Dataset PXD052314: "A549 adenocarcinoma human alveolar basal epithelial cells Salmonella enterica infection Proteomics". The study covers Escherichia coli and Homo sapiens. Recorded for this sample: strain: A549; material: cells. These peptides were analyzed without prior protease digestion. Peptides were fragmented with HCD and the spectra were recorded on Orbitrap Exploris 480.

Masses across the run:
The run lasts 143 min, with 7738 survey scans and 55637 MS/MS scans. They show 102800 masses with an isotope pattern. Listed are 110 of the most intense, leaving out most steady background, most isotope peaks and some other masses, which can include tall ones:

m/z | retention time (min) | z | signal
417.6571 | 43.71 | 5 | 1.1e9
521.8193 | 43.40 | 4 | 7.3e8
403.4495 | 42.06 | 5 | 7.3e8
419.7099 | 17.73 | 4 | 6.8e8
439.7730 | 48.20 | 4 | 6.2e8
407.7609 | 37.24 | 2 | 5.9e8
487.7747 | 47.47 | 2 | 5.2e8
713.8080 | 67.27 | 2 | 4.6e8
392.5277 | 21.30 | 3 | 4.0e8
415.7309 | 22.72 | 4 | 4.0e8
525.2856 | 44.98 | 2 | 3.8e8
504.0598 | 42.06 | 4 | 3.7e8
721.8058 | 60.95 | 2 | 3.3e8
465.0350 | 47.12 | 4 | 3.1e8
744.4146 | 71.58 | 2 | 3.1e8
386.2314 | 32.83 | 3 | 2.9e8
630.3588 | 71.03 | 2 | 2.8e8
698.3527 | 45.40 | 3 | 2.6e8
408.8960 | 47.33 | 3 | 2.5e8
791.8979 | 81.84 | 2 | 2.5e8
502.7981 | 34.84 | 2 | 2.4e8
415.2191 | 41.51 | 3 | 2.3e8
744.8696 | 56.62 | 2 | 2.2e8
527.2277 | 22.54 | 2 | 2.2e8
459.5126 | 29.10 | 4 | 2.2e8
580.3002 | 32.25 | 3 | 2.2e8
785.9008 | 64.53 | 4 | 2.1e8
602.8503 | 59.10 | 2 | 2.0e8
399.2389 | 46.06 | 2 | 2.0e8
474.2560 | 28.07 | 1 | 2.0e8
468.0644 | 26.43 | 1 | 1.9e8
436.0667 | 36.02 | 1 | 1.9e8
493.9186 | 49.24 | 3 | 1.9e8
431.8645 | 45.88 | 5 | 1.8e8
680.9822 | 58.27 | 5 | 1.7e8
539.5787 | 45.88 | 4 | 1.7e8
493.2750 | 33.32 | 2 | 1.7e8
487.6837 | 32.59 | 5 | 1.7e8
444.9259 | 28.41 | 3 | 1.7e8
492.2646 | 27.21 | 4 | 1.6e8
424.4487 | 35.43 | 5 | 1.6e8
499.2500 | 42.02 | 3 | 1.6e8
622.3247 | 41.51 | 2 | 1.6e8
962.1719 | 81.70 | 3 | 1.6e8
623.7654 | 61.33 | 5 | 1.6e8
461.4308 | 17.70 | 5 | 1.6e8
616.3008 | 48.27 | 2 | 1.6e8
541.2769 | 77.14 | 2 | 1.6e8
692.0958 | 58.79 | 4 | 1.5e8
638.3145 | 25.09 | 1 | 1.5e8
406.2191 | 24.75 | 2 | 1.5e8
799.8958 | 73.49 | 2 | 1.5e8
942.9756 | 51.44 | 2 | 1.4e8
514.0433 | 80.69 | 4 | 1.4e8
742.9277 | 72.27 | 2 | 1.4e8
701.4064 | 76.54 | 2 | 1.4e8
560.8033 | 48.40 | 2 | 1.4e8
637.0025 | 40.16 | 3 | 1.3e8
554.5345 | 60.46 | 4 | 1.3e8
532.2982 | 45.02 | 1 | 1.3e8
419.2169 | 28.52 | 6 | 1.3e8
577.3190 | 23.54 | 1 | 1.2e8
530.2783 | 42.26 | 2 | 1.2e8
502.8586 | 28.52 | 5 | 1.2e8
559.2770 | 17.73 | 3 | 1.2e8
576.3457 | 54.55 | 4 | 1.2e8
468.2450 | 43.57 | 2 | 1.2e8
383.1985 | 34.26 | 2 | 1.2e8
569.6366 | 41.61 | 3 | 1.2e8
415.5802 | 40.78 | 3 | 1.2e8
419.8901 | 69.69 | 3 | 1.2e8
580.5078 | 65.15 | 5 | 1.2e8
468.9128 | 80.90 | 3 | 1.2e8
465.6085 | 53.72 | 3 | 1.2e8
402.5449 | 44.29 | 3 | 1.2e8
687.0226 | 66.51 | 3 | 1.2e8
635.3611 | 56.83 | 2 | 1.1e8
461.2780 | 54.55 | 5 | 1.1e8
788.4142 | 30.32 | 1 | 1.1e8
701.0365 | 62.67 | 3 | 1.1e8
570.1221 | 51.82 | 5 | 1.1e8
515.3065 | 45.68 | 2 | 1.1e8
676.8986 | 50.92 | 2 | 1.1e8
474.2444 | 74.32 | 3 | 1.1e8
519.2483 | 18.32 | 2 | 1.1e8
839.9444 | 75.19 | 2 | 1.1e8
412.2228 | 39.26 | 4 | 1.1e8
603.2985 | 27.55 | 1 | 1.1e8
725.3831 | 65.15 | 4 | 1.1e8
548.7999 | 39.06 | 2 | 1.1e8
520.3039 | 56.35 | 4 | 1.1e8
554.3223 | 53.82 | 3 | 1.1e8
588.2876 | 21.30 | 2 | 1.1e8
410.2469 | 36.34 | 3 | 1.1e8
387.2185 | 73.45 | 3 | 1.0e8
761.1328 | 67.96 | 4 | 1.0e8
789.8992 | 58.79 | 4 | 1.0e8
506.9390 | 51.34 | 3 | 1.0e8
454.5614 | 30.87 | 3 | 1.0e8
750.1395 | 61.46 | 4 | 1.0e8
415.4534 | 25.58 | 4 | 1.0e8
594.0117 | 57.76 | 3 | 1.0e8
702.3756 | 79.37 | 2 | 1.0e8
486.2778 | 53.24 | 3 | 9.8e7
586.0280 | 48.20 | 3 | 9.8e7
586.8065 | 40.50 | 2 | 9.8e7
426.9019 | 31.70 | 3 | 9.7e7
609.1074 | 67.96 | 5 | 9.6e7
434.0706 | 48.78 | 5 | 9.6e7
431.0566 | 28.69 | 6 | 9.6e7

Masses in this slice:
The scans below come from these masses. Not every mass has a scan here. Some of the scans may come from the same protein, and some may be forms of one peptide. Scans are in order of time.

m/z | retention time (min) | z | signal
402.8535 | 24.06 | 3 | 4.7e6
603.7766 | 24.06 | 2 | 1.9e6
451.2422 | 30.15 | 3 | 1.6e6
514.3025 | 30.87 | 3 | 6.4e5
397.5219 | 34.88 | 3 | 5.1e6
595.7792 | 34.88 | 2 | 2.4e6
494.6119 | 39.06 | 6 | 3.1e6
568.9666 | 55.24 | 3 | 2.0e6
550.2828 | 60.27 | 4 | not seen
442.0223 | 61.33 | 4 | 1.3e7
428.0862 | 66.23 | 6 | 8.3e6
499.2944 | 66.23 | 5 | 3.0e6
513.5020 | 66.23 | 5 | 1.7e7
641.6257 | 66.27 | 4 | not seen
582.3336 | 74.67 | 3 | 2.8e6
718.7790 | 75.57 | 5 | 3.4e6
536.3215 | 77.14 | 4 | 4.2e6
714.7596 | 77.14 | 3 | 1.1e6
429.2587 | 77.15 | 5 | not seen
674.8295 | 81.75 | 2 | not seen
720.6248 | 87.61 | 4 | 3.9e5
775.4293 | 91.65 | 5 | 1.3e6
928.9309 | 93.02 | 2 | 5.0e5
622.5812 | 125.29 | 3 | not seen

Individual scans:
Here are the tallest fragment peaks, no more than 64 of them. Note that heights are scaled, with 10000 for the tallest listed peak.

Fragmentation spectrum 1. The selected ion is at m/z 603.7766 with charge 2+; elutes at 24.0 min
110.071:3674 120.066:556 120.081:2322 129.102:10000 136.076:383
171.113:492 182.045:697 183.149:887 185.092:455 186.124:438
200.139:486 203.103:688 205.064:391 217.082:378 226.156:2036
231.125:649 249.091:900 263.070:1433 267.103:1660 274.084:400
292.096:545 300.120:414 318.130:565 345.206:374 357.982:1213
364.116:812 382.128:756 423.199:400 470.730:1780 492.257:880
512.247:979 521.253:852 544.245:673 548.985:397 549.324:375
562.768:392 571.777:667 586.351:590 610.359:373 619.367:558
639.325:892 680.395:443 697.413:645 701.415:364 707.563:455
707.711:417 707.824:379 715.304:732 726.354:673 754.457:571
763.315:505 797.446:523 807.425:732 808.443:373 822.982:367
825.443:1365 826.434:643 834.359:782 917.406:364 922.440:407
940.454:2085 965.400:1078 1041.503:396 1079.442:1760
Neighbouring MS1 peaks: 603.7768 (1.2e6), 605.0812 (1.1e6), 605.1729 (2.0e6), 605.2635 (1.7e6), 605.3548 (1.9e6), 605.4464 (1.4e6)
Annotated peaks: 120.066 = y1 +T | 267.103 = y2 +M[+15.9949] | 382.128 = y3 +D | 715.304 = y6 +FSV | 226.156 = b2 +PK | 492.257 = b4 +HE | 639.325 = b5 +F | 726.354 = b6 +S | 940.454 = b8 +VD | 470.730 = b8²⁺ | 544.245 = b9²⁺ +M[+15.9949] | 203.103 = y2-CH4SO | 249.091 = y2-H2O | 318.130 = y3-CH4SO | 364.116 = y3-H2O | 917.406 = y8-CH4SO | 345.206 = b3-H2O | 922.440 = b8-H2O | 571.777 = parent-CH4SO²⁺ | 110.071 = imm H | 120.081 = imm F
Possible sequences:
#1 PKHEFSVDM[+15.9949]T [0.99]

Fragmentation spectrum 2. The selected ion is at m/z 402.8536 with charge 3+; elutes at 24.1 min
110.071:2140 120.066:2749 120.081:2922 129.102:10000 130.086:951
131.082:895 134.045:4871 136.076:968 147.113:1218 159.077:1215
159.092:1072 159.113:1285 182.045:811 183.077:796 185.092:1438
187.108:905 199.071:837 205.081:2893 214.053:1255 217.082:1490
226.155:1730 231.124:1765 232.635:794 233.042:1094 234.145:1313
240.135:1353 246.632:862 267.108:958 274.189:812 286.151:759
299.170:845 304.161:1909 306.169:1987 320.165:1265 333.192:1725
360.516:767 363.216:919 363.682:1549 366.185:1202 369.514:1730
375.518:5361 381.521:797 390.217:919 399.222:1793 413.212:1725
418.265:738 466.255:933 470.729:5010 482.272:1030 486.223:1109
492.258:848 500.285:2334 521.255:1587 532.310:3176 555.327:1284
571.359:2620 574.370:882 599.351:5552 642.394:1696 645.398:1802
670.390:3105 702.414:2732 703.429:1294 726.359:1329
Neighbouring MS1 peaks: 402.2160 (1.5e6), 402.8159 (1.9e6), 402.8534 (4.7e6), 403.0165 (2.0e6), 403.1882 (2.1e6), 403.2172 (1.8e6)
The same neutral mass as scan 1, in a different charge state and at about the same time. Shared peaks include that scan's b2, b4, b6, b8²⁺ and y1.
Annotated peaks: 120.066 = y1 +T | 226.155 = b2 +PK | 363.216 = b3 +H | 492.258 = b4 +E | 246.632 = b4²⁺ | 320.165 = b5²⁺ +F | 726.359 = b6 +S | 363.682 = b6²⁺ | 413.212 = b7²⁺ +V | 470.729 = b8²⁺ +D | 381.521 = parent-CH4SO³⁺ | 110.071 = imm H | 120.081 = imm F
Possible sequences:
#1 PKHEFSVDM[+15.9949]T [0.99]

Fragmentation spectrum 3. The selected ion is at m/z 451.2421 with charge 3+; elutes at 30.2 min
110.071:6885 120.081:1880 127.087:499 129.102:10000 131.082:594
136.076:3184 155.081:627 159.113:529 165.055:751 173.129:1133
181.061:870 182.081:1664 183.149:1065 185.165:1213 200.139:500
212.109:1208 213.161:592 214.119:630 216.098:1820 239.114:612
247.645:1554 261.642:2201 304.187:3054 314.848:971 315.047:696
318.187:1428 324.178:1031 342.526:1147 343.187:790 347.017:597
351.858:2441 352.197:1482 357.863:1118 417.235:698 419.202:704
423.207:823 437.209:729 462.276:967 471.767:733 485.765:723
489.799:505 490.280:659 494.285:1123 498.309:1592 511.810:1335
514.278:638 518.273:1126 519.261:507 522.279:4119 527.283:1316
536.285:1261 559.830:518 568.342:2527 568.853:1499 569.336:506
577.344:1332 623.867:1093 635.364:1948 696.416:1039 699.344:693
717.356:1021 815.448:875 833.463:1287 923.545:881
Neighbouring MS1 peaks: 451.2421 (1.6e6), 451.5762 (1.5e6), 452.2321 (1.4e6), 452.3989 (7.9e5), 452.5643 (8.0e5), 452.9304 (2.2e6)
Annotated peaks: 182.081 = y1 +Y | 519.261 = y4 +HTV | 717.356 = y6 +PT | 423.207 = b3 +HRE | 212.109 = b3²⁺ | 522.279 = b4 +V | 261.642 = b4²⁺ | 635.364 = b5 +I | 318.187 = b5²⁺ | 833.463 = b7 +PT | 417.235 = b7²⁺ | 485.765 = b8²⁺ +H | 536.285 = b9²⁺ +T | 699.344 = y6-H2O | 815.448 = b7-H2O | 527.283 = b9-H2O²⁺ | 494.285 = a4 | 110.071 = imm H | 136.076 = imm Y
Possible sequences:
#1 HREVIPTHTVY [0.99]

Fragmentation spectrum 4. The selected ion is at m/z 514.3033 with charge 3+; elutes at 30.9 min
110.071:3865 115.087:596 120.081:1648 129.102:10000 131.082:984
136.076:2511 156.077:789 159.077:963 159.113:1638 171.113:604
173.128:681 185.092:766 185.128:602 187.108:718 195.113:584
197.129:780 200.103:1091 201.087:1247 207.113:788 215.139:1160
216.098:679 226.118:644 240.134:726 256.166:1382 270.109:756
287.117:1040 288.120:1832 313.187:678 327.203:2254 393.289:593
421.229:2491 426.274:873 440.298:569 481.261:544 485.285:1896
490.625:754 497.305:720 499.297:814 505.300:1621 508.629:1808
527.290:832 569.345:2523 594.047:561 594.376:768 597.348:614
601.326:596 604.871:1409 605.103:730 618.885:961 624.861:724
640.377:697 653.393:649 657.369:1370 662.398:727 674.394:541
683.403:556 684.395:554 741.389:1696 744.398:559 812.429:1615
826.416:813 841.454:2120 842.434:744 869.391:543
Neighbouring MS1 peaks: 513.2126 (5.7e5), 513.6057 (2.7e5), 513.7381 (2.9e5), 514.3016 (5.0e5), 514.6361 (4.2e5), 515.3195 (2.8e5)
Annotated peaks: 527.290 = b5 | 640.377 = b6 +L | 505.300 = b9²⁺ +NRV | 569.345 = b10²⁺ +K | 618.885 = b11²⁺ +V | 662.398 = b12²⁺ +S | 200.103 = y2-H2O | 201.087 = y2-NH3 | 288.120 = y3-NH3 | 499.297 = y9-NH3²⁺ | 684.395 = y13-NH3²⁺ | 653.393 = b12-H2O²⁺ | 508.629 = parent-NH3³⁺
Possible sequences:
#1 RLEAGLNRVKVSQA [0.90]

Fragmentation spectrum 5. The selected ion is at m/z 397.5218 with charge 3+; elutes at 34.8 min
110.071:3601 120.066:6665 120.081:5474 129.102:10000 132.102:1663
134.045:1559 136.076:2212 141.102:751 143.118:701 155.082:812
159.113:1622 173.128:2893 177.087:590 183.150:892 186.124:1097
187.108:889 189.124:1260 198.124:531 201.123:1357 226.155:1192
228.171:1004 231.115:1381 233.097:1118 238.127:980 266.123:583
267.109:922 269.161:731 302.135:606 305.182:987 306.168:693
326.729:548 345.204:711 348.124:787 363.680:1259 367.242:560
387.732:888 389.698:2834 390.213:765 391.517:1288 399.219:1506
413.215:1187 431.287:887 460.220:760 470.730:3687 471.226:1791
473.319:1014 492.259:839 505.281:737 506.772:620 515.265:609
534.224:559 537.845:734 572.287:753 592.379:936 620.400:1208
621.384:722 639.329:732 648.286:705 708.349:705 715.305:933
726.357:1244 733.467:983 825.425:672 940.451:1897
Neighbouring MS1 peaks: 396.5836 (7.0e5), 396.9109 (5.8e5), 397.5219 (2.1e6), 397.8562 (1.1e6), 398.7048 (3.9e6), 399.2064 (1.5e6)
Against scan 1, this peptide measures about 16.00 Da lighter. Recurring here: that scan's b2, b4, b5, b6, b8, b8²⁺ and y1.
Annotated peaks: 120.066 = y1 +T | 226.155 = b2 +PK | 492.259 = b4 +HE | 639.329 = b5 +F | 726.357 = b6 +S | 363.680 = b6²⁺ | 825.425 = b7 +V | 413.215 = b7²⁺ | 940.451 = b8 +D | 470.730 = b8²⁺ | 233.097 = y2-H2O | 348.124 = y3-H2O | 534.224 = y5-H2O | 345.204 = b3-H2O | 708.349 = b6-H2O | 391.517 = parent-H2O³⁺ | 302.135 = int SVD | 110.071 = imm H | 120.081 = imm F
Possible sequences:
#1 PKHEFSVDMT [0.98]

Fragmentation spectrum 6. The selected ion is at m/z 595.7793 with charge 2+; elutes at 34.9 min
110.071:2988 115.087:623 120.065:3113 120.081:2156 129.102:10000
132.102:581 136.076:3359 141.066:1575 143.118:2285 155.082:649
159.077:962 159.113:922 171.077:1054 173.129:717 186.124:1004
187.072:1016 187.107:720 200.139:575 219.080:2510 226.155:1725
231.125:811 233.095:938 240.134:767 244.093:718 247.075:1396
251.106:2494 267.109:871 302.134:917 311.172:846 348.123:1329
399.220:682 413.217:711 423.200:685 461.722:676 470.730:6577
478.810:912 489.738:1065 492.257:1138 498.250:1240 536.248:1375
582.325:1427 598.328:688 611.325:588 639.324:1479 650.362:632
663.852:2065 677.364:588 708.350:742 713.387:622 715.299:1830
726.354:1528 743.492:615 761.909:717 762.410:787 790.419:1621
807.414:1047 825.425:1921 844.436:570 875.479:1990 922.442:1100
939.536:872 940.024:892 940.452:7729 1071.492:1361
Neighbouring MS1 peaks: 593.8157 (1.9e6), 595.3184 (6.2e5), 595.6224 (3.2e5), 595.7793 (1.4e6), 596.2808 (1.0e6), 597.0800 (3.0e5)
The same neutral mass as scan 5, in a different charge state and at about the same time. Shared peaks include scan 5's b4, b5, b6, b7, b7²⁺, b8, b8²⁺ and y1.
Annotated peaks: 120.065 = y1 +T | 251.106 = y2 +M | 226.155 = b2 +PK | 492.257 = b4 +HE | 639.324 = b5 +F | 726.354 = b6 +S | 825.425 = b7 +V | 413.217 = b7²⁺ | 940.452 = b8 +D | 470.730 = b8²⁺ | 1071.492 = b9 +M | 536.248 = b9²⁺ | 233.095 = y2-H2O | 348.123 = y3-H2O | 708.350 = b6-H2O | 807.414 = b7-H2O | 922.442 = b8-H2O | 461.722 = b8-H2O²⁺ | 611.325 = a5 | 159.113 = int SV-CO | 187.107 = int SV | 219.080 = int DM-CO | 247.075 = int DM | 267.109 = int HE | 302.134 = int SVD | 110.071 = imm H | 120.081 = imm F
Possible sequences:
#1 PKHEFSVDMT [0.99]

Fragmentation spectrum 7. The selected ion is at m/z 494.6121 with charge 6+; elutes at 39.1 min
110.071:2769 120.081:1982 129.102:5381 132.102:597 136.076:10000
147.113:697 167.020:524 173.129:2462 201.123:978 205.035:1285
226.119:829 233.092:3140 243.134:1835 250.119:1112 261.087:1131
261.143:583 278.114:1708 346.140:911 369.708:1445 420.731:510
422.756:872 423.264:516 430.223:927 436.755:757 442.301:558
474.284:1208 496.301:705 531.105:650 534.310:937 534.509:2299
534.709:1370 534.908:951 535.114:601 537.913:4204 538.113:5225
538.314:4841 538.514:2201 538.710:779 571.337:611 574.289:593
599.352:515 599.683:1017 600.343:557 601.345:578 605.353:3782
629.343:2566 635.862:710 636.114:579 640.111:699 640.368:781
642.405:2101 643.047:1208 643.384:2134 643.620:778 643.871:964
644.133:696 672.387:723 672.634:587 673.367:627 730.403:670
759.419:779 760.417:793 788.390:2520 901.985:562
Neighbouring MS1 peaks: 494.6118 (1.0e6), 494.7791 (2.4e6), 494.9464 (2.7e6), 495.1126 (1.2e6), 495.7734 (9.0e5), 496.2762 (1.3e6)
Annotated peaks: 147.113 = y1 +K | 642.405 = y5 | 571.337 = y9²⁺ | 605.353 = y15³⁺ | 643.047 = y16³⁺ +I | 278.114 = b2 +YN | 759.419 = b6 | 129.102 = y1-H2O | 261.087 = b2-NH3 | 250.119 = a2 | 496.301 = int KPRN | 120.081 = imm F | 136.076 = imm Y | 643.384 = y16³⁺ 13C
Possible sequences:
#1 YNPQKKNYIFLRNAAEELKPRNKK [0.90]

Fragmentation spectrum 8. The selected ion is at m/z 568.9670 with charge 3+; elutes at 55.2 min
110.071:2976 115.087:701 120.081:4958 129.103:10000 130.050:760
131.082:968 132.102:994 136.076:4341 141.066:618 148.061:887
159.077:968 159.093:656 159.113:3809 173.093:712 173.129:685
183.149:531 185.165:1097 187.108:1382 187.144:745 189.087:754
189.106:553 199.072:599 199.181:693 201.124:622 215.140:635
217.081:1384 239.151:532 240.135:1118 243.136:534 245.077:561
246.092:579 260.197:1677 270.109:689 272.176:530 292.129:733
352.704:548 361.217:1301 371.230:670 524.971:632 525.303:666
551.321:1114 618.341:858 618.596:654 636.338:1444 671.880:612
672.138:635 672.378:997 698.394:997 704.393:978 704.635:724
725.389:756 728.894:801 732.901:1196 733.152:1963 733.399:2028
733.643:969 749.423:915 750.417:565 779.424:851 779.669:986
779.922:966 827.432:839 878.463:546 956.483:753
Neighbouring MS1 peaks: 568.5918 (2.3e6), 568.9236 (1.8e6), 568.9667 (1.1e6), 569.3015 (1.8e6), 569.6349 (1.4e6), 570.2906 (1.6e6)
Annotated peaks: 132.102 = y1 +L | 260.197 = y2 +K | 551.321 = y4 +YQ | 698.394 = y5 +F | 827.432 = y6 +E | 956.483 = y7 +E | 129.103 = b2²⁺ +KK | 636.338 = b5 +YSE | 749.423 = b6 +I | 878.463 = b7 +E | 371.230 = y3-NH3 | 120.081 = imm F | 136.076 = imm Y
Possible sequences:
#1 KKYSEIEEFYQKL [0.99]

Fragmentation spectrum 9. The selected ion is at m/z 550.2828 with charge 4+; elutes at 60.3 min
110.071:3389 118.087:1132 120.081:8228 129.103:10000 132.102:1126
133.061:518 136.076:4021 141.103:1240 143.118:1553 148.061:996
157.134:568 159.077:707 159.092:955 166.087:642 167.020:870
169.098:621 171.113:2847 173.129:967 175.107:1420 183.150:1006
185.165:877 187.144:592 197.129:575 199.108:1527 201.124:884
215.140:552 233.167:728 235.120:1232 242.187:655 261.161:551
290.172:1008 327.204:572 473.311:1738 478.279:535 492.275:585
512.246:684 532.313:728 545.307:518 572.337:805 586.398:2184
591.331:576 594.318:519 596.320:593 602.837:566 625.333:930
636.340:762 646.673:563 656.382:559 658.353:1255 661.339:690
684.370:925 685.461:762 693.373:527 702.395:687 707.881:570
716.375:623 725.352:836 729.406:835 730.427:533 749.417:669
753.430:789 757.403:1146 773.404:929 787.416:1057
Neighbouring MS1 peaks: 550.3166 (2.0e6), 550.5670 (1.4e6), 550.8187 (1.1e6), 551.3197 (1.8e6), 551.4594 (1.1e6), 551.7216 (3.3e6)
Against scan 8, this peptide measures about 493.22 Da heavier. Recurring here: that scan's b2²⁺, b5 and b6. Moved by the same mass: scan 8's y1 to 625.333 (y5 here), y2 to 753.430 (y6 here).
Annotated peaks: 512.246 = y4 | 625.333 = y5 +L | 753.430 = y6 +K | 596.320 = y9²⁺ +FYQ | 725.352 = y11²⁺ +EE | 129.103 = b2²⁺ +KK | 636.340 = b5 +YSE | 749.417 = b6 +I | 120.081 = imm F | 136.076 = imm Y
Possible sequences:
#1 KKYSEIEEFYQKLSSRY [0.90]

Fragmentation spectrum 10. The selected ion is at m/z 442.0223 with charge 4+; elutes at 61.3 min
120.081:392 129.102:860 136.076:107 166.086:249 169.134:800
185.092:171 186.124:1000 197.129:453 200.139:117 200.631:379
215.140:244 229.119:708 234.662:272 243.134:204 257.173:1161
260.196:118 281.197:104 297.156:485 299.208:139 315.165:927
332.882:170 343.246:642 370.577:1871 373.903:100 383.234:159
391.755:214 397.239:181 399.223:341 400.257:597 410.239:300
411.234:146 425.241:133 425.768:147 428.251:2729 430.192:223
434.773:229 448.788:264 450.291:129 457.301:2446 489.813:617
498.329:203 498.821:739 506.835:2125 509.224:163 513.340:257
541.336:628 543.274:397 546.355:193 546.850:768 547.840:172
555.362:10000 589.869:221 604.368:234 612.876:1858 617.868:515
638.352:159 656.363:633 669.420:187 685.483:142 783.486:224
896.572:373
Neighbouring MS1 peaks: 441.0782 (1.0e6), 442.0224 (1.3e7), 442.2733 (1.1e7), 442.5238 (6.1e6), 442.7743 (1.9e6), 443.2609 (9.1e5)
Annotated peaks: 260.196 = y2 +KL | 685.483 = y5 +RIR | 343.246 = y5²⁺ | 457.301 = y7²⁺ +LD | 506.835 = y8²⁺ +V | 555.362 = y9²⁺ +P | 370.577 = y9³⁺ | 612.876 = y10²⁺ +D | 669.420 = y11²⁺ +I | 186.124 = b2 +GK | 315.165 = b3 +E | 428.251 = b4 +I | 541.336 = b5 +I | 656.363 = b6 +D | 200.139 = y3-NH3²⁺ | 783.486 = y6-NH3 | 391.755 = y6-H2O²⁺ | 896.572 = y7-NH3 | 448.788 = y7-NH3²⁺ | 546.355 = y9-H2O²⁺ | 546.850 = y9-NH3²⁺ | 297.156 = b3-H2O | 410.239 = b4-H2O | 638.352 = b6-H2O | 400.257 = a4 | 513.340 = a5 | 169.134 = int PV-CO | 197.129 = int PV | 215.140 = int EI-CO | 229.119 = int ID | 243.134 = int EI | 425.241 = int IDPV
Possible sequences:
#1 GKEIIDPVLDRIRKL [0.99]

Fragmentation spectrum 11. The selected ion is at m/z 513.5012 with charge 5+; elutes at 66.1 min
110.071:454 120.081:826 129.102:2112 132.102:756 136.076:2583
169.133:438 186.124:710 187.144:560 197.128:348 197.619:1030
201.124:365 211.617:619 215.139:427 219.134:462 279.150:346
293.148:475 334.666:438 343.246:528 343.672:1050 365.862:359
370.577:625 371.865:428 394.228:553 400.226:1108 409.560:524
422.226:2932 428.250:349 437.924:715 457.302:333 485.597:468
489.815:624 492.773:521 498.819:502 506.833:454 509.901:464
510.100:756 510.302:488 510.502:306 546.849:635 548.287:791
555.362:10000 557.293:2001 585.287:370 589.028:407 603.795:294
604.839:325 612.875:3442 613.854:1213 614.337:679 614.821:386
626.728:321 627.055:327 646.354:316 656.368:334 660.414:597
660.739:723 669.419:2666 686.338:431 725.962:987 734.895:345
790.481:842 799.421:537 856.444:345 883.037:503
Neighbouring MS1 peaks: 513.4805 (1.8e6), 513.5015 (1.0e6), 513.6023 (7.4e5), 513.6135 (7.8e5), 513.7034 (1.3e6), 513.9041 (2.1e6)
Relative to scan 10, the neutral mass is about 798.41 Da heavier. The peaks in common include that scan's y5²⁺, y7²⁺, y8²⁺, y9²⁺, y9³⁺, y10²⁺ and y11²⁺.
Annotated peaks: 132.102 = y1 +L | 343.246 = y5²⁺ | 457.302 = y7²⁺ +LD | 506.833 = y8²⁺ +V | 555.362 = y9²⁺ +P | 370.577 = y9³⁺ | 612.875 = y10²⁺ +D | 669.419 = y11²⁺ +I | 725.962 = y12²⁺ +I | 790.481 = y13²⁺ +E | 883.037 = y15²⁺ +GK | 589.028 = y15³⁺ | 626.728 = y16³⁺ +I | 422.226 = b4 | 211.617 = b4²⁺ | 585.287 = b5 +Y | 293.148 = b5²⁺ | 686.338 = b6 +T | 343.672 = b6²⁺ | 799.421 = b7 +I | 856.444 = b8 +G | 492.773 = b9²⁺ +K | 557.293 = b10²⁺ +E | 371.865 = b10³⁺ | 409.560 = b11³⁺ +I | 485.597 = b13³⁺ +ID | 546.849 = y9-NH3²⁺ | 334.666 = b6-H2O²⁺ | 548.287 = b10-H2O²⁺ | 394.228 = a4 | 509.901 = parent-H2O⁵⁺ | 510.100 = parent-NH3⁵⁺ | 169.133 = int PV-CO | 186.124 = int GK | 187.144 = int TI-CO | 197.128 = int PV | 215.139 = int TI | 428.250 = int IGKE | 110.071 = imm H | 136.076 = imm Y | 510.302 = parent-NH3⁵⁺ 13C | 510.502 = parent-NH3⁵⁺ 13C2
Possible sequences:
#1 ARGHYTIGKEIIDPVLDRIRKL [0.99]

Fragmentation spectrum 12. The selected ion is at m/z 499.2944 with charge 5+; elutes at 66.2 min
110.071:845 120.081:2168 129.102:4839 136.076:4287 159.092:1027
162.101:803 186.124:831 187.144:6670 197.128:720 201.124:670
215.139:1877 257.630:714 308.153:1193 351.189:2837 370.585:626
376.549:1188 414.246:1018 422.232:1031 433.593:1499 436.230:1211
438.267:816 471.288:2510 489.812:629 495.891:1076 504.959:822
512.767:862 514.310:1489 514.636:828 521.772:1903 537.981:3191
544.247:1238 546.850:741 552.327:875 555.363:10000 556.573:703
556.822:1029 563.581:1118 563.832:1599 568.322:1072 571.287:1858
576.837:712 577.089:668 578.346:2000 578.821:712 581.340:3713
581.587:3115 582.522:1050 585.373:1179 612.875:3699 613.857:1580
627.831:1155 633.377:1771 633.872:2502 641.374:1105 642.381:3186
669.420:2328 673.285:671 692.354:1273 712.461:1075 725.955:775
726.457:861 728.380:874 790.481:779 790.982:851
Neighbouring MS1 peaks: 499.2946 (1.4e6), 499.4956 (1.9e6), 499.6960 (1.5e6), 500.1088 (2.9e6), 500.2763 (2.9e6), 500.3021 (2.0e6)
Relative to scan 11, this peptide measures about 71.03 Da lighter. The peaks in common include scan 11's y9²⁺, y10²⁺, y11²⁺, y12²⁺ and y13²⁺. Moved by the same mass, divided by the ion's charge: that scan's b4 to 351.189 (b3 here), b5²⁺ to 257.630 (b4²⁺ here), b6²⁺ to 308.153 (b5²⁺ here), b7 to 728.380 (b6 here), b10²⁺ to 521.772 (b9²⁺ here).
Annotated peaks: 555.363 = y9²⁺ | 612.875 = y10²⁺ +D | 669.420 = y11²⁺ +I | 725.955 = y12²⁺ +I | 790.481 = y13²⁺ +E | 351.189 = b3 +RGH | 257.630 = b4²⁺ +Y | 308.153 = b5²⁺ +T | 728.380 = b6 +I | 521.772 = b9²⁺ +GKE | 546.850 = y9-NH3²⁺ | 512.767 = b9-H2O²⁺ | 495.891 = parent-NH3⁵⁺ | 581.340 = int PVLDR | 110.071 = imm H | 136.076 = imm Y | 726.457 = y12²⁺ 13C | 790.982 = y13²⁺ 13C
Possible sequences:
#1 RGHYTIGKEIIDPVLDRIRKL [0.90]

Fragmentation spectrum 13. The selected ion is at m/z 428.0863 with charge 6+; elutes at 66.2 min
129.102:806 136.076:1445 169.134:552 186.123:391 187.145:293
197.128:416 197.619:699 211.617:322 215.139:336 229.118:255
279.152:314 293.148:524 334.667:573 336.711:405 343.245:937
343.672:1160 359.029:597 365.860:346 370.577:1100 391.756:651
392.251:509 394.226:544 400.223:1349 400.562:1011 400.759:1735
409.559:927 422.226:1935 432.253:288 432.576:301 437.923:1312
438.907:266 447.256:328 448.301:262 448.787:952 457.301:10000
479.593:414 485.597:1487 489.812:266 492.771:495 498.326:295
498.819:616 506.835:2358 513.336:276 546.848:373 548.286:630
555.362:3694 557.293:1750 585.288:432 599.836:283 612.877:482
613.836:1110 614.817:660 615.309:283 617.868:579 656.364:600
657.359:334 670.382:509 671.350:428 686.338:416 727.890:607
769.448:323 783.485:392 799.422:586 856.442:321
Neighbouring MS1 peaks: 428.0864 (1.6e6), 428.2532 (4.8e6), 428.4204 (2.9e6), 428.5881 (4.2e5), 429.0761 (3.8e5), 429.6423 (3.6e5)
The same neutral mass as scan 11, in a different charge state and at about the same time. Shared peaks include that scan's b11³⁺, b13³⁺, y5²⁺, y7²⁺, y8²⁺, y9²⁺, y9³⁺ and y10²⁺.
Annotated peaks: 343.245 = y5²⁺ | 400.759 = y6²⁺ +D | 457.301 = y7²⁺ +L | 506.835 = y8²⁺ +V | 555.362 = y9²⁺ +P | 370.577 = y9³⁺ | 612.877 = y10²⁺ +D | 422.226 = b4 | 211.617 = b4²⁺ | 585.288 = b5 +Y | 293.148 = b5²⁺ | 686.338 = b6 +T | 343.672 = b6²⁺ | 799.422 = b7 +I | 856.442 = b8 +G | 492.771 = b9²⁺ +K | 557.293 = b10²⁺ +E | 613.836 = b11²⁺ +I | 409.559 = b11³⁺ | 670.382 = b12²⁺ +I | 447.256 = b12³⁺ | 727.890 = b13²⁺ +D | 485.597 = b13³⁺ | 783.485 = y6-NH3 | 391.756 = y6-H2O²⁺ | 448.301 = y7-H2O²⁺ | 448.787 = y7-NH3²⁺ | 498.326 = y8-NH3²⁺ | 546.848 = y9-NH3²⁺ | 334.667 = b6-H2O²⁺ | 548.286 = b10-H2O²⁺ | 169.134 = int PV-CO | 186.123 = int GK | 187.145 = int TI-CO | 197.128 = int PV | 215.139 = int TI | 229.118 = int ID | 136.076 = imm Y
Possible sequences:
#1 ARGHYTIGKEIIDPVLDRIRKL [0.99]

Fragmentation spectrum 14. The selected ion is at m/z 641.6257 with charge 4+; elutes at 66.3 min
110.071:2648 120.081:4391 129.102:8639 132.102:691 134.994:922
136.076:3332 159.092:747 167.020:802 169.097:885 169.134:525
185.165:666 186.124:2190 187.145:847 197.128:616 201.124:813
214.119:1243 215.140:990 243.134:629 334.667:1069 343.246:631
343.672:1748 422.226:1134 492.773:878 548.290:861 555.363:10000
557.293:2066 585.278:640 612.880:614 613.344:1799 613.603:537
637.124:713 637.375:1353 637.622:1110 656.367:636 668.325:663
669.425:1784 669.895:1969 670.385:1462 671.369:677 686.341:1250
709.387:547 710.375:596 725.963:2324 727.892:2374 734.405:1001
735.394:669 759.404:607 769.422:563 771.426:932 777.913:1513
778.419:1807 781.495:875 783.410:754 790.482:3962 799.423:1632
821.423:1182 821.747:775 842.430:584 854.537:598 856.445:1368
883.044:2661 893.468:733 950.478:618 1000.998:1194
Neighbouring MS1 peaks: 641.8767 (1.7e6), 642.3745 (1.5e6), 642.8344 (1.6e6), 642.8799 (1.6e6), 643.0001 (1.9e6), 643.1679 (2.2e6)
Same neutral mass as scan 13, in a different charge state and at about the same time. Recurring here: that scan's b8, b9²⁺, b10²⁺, b12²⁺, b13²⁺, y5²⁺, y9²⁺ and y10²⁺.
Annotated peaks: 132.102 = y1 +L | 343.246 = y5²⁺ | 555.363 = y9²⁺ | 612.880 = y10²⁺ +D | 669.425 = y11²⁺ +I | 725.963 = y12²⁺ +I | 790.482 = y13²⁺ +E | 854.537 = y14²⁺ +K | 883.044 = y15²⁺ +G | 422.226 = b4 | 686.341 = b6 +YT | 343.672 = b6²⁺ | 799.423 = b7 +I | 856.445 = b8 +G | 492.773 = b9²⁺ +K | 557.293 = b10²⁺ +E | 670.385 = b12²⁺ +II | 727.892 = b13²⁺ +D | 668.325 = b6-H2O | 334.667 = b6-H2O²⁺ | 548.290 = b10-H2O²⁺ | 771.426 = a7 | 637.124 = parent-H2O⁴⁺ | 637.375 = parent-NH3⁴⁺ | 169.134 = int PV-CO | 186.124 = int GK | 187.145 = int TI-CO | 197.128 = int PV | 215.140 = int TI | 243.134 = int EI | 110.071 = imm H | 136.076 = imm Y | 637.622 = parent-NH3⁴⁺ 13C
Possible sequences:
#1 ARGHYTIGKEIIDPVLDRIRKL [0.99]

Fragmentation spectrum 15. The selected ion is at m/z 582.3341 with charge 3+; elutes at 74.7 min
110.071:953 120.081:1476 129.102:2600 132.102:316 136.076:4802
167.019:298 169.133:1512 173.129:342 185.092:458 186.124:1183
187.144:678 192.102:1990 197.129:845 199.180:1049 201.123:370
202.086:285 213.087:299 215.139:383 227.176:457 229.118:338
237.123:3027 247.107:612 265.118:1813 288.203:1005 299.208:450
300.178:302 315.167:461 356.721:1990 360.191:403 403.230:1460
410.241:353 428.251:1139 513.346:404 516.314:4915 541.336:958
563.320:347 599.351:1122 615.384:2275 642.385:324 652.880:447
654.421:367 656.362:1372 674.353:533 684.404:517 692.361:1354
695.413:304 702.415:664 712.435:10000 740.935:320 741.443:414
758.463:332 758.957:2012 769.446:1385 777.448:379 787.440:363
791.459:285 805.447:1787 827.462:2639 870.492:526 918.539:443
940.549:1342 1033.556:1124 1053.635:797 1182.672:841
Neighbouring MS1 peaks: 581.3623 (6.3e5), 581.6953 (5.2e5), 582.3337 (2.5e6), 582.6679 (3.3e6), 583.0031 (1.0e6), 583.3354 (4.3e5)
Annotated peaks: 132.102 = y1 +I | 288.203 = y2 +R | 403.230 = y3 +D | 516.314 = y4 +L | 615.384 = y5 +V | 712.435 = y6 +P | 356.721 = y6²⁺ | 827.462 = y7 +D | 940.549 = y8 +I | 1053.635 = y9 +I | 1182.672 = y10 +E | 684.404 = y12²⁺ +GK | 740.935 = y13²⁺ +I | 791.459 = y14²⁺ +T | 265.118 = b2 +YT | 563.320 = b5 +IGK | 692.361 = b6 +E | 805.447 = b7 +I | 1033.556 = b9 +ID | 695.413 = y6-NH3 | 247.107 = b2-H2O | 360.191 = b3-H2O | 674.353 = b6-H2O | 787.440 = b7-H2O | 237.123 = a2 | 777.448 = a7 | 169.133 = int PV-CO | 185.092 = int DP-CO | 186.124 = int GK | 187.144 = int TI-CO | 197.129 = int PV | 199.180 = int II-CO | 201.123 = int ID-CO | 213.087 = int DP | 215.139 = int TI | 227.176 = int II | 229.118 = int ID | 299.208 = int IGK | 315.167 = int GKE | 428.251 = int IGKE | 136.076 = imm Y | 741.443 = y13²⁺ 13C
Possible sequences:
#1 YTIGKEIIDPVLDRI [0.99]

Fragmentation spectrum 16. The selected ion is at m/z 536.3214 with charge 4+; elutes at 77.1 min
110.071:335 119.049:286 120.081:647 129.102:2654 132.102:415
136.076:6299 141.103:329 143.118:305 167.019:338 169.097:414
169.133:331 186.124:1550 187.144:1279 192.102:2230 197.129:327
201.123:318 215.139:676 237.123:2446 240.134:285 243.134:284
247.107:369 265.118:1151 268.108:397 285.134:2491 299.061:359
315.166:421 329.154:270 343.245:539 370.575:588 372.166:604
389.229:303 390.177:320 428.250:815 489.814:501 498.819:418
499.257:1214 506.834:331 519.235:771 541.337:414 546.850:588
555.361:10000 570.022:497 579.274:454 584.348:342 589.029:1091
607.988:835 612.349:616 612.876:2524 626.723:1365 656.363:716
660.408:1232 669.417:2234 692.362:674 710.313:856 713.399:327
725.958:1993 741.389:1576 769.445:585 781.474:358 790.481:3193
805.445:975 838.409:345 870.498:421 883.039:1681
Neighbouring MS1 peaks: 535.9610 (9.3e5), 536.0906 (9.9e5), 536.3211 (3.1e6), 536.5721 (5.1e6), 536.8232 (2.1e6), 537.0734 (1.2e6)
Compared with scan 12, the neutral mass is about 350.18 Da lighter. The peaks in common include that scan's y9²⁺, y10²⁺, y11²⁺, y12²⁺ and y13²⁺.
Annotated peaks: 132.102 = y1 +L | 343.245 = y5²⁺ | 506.834 = y8²⁺ +VLD | 555.361 = y9²⁺ +P | 370.575 = y9³⁺ | 612.876 = y10²⁺ +D | 669.417 = y11²⁺ +I | 725.958 = y12²⁺ +I | 790.481 = y13²⁺ +E | 570.022 = y14³⁺ +K | 883.039 = y15²⁺ +G | 589.029 = y15³⁺ | 626.723 = y16³⁺ +I | 660.408 = y17³⁺ +T | 265.118 = b2 +YT | 692.362 = b6 | 805.445 = b7 +I | 546.850 = y9-NH3²⁺ | 781.474 = y13-H2O²⁺ | 247.107 = b2-H2O | 237.123 = a2 | 169.133 = int PV-CO | 186.124 = int GK | 187.144 = int TI-CO | 197.129 = int PV | 215.139 = int TI | 243.134 = int EI | 315.166 = int GKE | 428.250 = int IGKE | 136.076 = imm Y
Possible sequences:
#1 YTIGKEIIDPVLDRIRKL [0.99]

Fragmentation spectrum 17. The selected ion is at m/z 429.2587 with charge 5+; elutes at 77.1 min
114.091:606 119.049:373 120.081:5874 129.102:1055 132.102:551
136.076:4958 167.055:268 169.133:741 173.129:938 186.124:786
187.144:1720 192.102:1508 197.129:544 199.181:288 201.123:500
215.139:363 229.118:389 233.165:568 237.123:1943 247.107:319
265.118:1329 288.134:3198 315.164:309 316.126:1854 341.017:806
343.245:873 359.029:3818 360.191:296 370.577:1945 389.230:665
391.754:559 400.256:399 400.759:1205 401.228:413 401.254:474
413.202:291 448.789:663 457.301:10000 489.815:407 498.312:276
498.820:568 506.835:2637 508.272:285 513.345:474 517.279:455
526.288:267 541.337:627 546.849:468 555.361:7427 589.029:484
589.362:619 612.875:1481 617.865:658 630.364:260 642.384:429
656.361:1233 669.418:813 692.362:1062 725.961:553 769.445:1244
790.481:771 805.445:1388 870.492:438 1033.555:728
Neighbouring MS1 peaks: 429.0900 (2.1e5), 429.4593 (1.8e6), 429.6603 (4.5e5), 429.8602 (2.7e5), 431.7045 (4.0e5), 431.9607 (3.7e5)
Same neutral mass as scan 16, in a different charge state and at about the same time. The peaks in common include that scan's y8²⁺, y9²⁺, y9³⁺, y10²⁺, y11²⁺, y12²⁺, y13²⁺ and y15³⁺.
Annotated peaks: 132.102 = y1 +L | 343.245 = y5²⁺ | 400.759 = y6²⁺ +D | 457.301 = y7²⁺ +L | 506.835 = y8²⁺ +V | 555.361 = y9²⁺ +P | 370.577 = y9³⁺ | 612.875 = y10²⁺ +D | 669.418 = y11²⁺ +I | 725.961 = y12²⁺ +I | 790.481 = y13²⁺ +E | 589.029 = y15³⁺ +GK | 265.118 = b2 +YT | 692.362 = b6 | 805.445 = b7 +I | 1033.555 = b9 +ID | 517.279 = b9²⁺ | 114.091 = y1-H2O | 391.754 = y6-H2O²⁺ | 448.789 = y7-NH3²⁺ | 546.849 = y9-NH3²⁺ | 247.107 = b2-H2O | 360.191 = b3-H2O | 508.272 = b9-H2O²⁺ | 237.123 = a2 | 169.133 = int PV-CO | 186.124 = int GK | 187.144 = int TI-CO | 197.129 = int PV | 201.123 = int ID-CO | 215.139 = int TI | 229.118 = int ID | 315.164 = int GKE | 400.256 = int TIGK | 136.076 = imm Y | 589.362 = y15³⁺ 13C
Possible sequences:
#1 YTIGKEIIDPVLDRIRKL [0.99]

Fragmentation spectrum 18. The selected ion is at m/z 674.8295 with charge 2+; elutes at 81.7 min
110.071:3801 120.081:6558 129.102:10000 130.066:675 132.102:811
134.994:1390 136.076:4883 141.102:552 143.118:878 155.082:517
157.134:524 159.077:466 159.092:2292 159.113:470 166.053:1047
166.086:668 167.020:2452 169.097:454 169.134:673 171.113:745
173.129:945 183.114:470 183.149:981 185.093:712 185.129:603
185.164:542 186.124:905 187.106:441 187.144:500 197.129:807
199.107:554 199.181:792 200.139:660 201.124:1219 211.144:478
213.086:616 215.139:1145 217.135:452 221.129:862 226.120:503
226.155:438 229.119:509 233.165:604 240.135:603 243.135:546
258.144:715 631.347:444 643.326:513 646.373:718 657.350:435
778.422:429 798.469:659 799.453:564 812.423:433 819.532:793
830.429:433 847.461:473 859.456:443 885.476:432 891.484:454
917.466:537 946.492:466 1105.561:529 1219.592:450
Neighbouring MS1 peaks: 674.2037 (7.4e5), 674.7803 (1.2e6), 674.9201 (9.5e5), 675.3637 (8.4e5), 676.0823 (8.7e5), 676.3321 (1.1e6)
Annotated peaks: none
Possible sequences: no reliable match

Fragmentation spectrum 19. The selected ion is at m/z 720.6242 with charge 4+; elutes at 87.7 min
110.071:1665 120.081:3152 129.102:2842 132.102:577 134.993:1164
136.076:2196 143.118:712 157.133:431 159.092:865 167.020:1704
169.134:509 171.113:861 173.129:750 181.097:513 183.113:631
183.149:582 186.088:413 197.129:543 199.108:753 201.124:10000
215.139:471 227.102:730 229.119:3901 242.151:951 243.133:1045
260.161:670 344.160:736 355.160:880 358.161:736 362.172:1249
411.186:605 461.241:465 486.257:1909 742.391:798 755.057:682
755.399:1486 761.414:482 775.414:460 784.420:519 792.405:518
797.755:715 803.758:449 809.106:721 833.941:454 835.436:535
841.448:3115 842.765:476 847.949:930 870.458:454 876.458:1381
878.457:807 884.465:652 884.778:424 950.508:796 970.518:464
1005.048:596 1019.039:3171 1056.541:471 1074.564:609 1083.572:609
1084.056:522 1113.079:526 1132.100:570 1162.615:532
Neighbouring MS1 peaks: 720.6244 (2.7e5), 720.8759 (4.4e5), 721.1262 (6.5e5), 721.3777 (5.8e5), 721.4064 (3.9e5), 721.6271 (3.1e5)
Annotated peaks: 132.102 = y1 +L | 260.161 = y2 +Q | 486.257 = y4 +PE | 1056.541 = y17²⁺ | 1113.079 = y18²⁺ +I | 742.391 = y18³⁺ | 1162.615 = y19²⁺ +V | 775.414 = y19³⁺ | 809.106 = y20³⁺ +T | 841.448 = y21³⁺ +P | 884.465 = y22³⁺ +E | 229.119 = b2 +DL | 358.161 = b3 +E | 242.151 = y2-H2O | 243.133 = y2-NH3 | 201.124 = a2 | 171.113 = int PT-CO | 181.097 = int PT-H2O | 199.108 = int PT | 227.102 = int EP | 355.160 = int PEQ | 110.071 = imm H | 120.081 = imm F | 136.076 = imm Y
Possible sequences:
#1 DLEPTVIDEIRNGPYRQLFHPEQL [0.90]

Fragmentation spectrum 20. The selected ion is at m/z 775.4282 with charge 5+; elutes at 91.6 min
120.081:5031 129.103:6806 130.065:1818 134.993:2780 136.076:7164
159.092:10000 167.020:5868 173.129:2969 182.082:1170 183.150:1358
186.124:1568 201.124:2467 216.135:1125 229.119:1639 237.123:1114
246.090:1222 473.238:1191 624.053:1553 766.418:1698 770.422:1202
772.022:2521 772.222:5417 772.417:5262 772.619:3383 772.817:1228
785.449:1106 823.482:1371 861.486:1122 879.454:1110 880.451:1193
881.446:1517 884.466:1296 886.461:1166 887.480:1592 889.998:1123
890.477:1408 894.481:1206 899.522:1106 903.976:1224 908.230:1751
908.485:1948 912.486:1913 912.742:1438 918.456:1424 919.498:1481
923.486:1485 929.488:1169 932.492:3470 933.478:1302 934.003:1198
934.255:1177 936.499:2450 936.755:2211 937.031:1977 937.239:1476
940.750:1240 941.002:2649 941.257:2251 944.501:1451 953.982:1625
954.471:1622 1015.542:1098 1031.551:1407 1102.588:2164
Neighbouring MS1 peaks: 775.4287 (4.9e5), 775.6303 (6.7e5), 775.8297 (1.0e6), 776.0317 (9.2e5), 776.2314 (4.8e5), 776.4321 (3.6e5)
Annotated peaks: none
Possible sequences: no confident match

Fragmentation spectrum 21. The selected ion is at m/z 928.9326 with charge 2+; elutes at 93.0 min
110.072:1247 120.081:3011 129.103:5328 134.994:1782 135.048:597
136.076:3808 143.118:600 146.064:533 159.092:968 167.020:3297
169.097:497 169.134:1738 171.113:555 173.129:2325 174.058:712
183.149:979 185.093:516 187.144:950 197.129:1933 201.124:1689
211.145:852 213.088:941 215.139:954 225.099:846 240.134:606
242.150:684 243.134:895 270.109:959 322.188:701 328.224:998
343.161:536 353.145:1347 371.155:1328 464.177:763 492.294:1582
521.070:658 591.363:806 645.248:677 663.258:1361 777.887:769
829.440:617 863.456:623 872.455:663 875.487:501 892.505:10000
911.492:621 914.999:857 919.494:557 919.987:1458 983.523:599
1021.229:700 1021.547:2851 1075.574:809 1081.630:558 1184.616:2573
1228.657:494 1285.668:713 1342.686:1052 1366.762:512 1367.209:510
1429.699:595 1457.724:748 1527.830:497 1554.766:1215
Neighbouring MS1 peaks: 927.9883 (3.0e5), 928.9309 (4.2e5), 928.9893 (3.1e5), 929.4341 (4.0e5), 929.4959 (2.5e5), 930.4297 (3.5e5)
Annotated peaks: 322.188 = y2 +RF | 492.294 = y4 +GI | 591.363 = y5 +V | 892.505 = y8 +PGF | 1021.547 = y9 +E | 1184.616 = y10 +Y | 1285.668 = y11 +T | 1342.686 = y12 +G | 1457.724 = y13 +D | 1554.766 = y14 +P | 777.887 = y14²⁺ | 174.058 = b1 +[+42.0106]-M | 875.487 = y8-NH3 | 146.064 = a1 | 270.109 = int PDG | 371.155 = int PDGT | 120.081 = imm F | 136.076 = imm Y
Possible sequences:
#1 [+42.0106]-MEPDGTYEPGFVGIRF [0.99]

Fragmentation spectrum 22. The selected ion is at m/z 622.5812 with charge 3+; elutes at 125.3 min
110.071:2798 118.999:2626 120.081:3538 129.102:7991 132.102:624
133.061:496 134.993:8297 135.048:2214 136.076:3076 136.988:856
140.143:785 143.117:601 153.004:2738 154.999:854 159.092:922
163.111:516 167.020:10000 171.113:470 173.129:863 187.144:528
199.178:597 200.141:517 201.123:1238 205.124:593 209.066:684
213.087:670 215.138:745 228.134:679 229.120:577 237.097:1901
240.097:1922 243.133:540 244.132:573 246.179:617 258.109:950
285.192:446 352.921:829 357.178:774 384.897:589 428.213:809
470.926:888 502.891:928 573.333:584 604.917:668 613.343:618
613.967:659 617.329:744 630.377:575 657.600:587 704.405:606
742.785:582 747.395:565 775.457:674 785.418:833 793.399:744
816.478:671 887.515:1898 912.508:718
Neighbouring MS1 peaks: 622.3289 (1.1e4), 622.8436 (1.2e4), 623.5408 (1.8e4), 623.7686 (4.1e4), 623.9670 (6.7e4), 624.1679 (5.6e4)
Annotated peaks: none
Possible sequences: unidentified

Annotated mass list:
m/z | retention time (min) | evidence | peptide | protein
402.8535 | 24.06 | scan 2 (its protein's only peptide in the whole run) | PKHEFSVDM[+15.9949]T | ATOX1 (rests on one peptide)
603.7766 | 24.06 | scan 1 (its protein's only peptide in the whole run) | PKHEFSVDM[+15.9949]T | ATOX1 (rests on one peptide)
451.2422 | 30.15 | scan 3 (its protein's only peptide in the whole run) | HREVIPTHTVY | TADA1 (rests on one peptide)
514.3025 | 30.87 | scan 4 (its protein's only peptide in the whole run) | RLEAGLNRVKVSQA | GNG5 (rests on one peptide)
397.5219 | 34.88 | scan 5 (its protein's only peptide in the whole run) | PKHEFSVDMT | ATOX1 (rests on one peptide)
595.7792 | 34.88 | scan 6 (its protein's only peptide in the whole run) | PKHEFSVDMT | ATOX1 (rests on one peptide)
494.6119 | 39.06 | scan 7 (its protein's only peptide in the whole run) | YNPQKKNYIFLRNAAEELKPRNKK | RAE1 (rests on one peptide)
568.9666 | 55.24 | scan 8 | KKYSEIEEFYQKL | HS1BP3
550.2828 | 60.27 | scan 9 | KKYSEIEEFYQKLSSRY | HS1BP3
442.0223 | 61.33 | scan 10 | GKEIIDPVLDRIRKL | TUBA4A
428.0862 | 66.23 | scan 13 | ARGHYTIGKEIIDPVLDRIRKL | TUBA4A
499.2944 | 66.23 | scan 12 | RGHYTIGKEIIDPVLDRIRKL | TUBA4A
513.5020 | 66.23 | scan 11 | ARGHYTIGKEIIDPVLDRIRKL | TUBA4A
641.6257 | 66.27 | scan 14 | ARGHYTIGKEIIDPVLDRIRKL | TUBA4A
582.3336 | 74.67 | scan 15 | YTIGKEIIDPVLDRI | TUBA4A
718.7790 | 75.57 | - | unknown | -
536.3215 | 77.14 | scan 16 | YTIGKEIIDPVLDRIRKL | TUBA4A
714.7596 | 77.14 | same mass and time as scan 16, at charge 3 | YTIGKEIIDPVLDRIRKL | TUBA4A
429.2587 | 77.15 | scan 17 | YTIGKEIIDPVLDRIRKL | TUBA4A
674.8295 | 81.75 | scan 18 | unknown | -
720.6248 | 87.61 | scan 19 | DLEPTVIDEIRNGPYRQLFHPEQL | TUBA4A
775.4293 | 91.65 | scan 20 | unknown | -
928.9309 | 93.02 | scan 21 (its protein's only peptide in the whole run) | [+42.0106]-MEPDGTYEPGFVGIRF | POLR2I (rests on one peptide)
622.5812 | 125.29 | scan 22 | unknown | -

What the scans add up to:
- Scans 8 and 9: 2 peptides of HCLS1-binding protein 3 (HS1BP3, Q53T59). These scans cover residues 69-85 of its 392 residues.
- Scans 10, 11, 12, 13, 14, 15, 16, 17 and 19: 6 peptides of Tubulin alpha-4A chain (TUBA4A, P68366). These scans cover residues 69-92 and 104-125 of its 448 residues.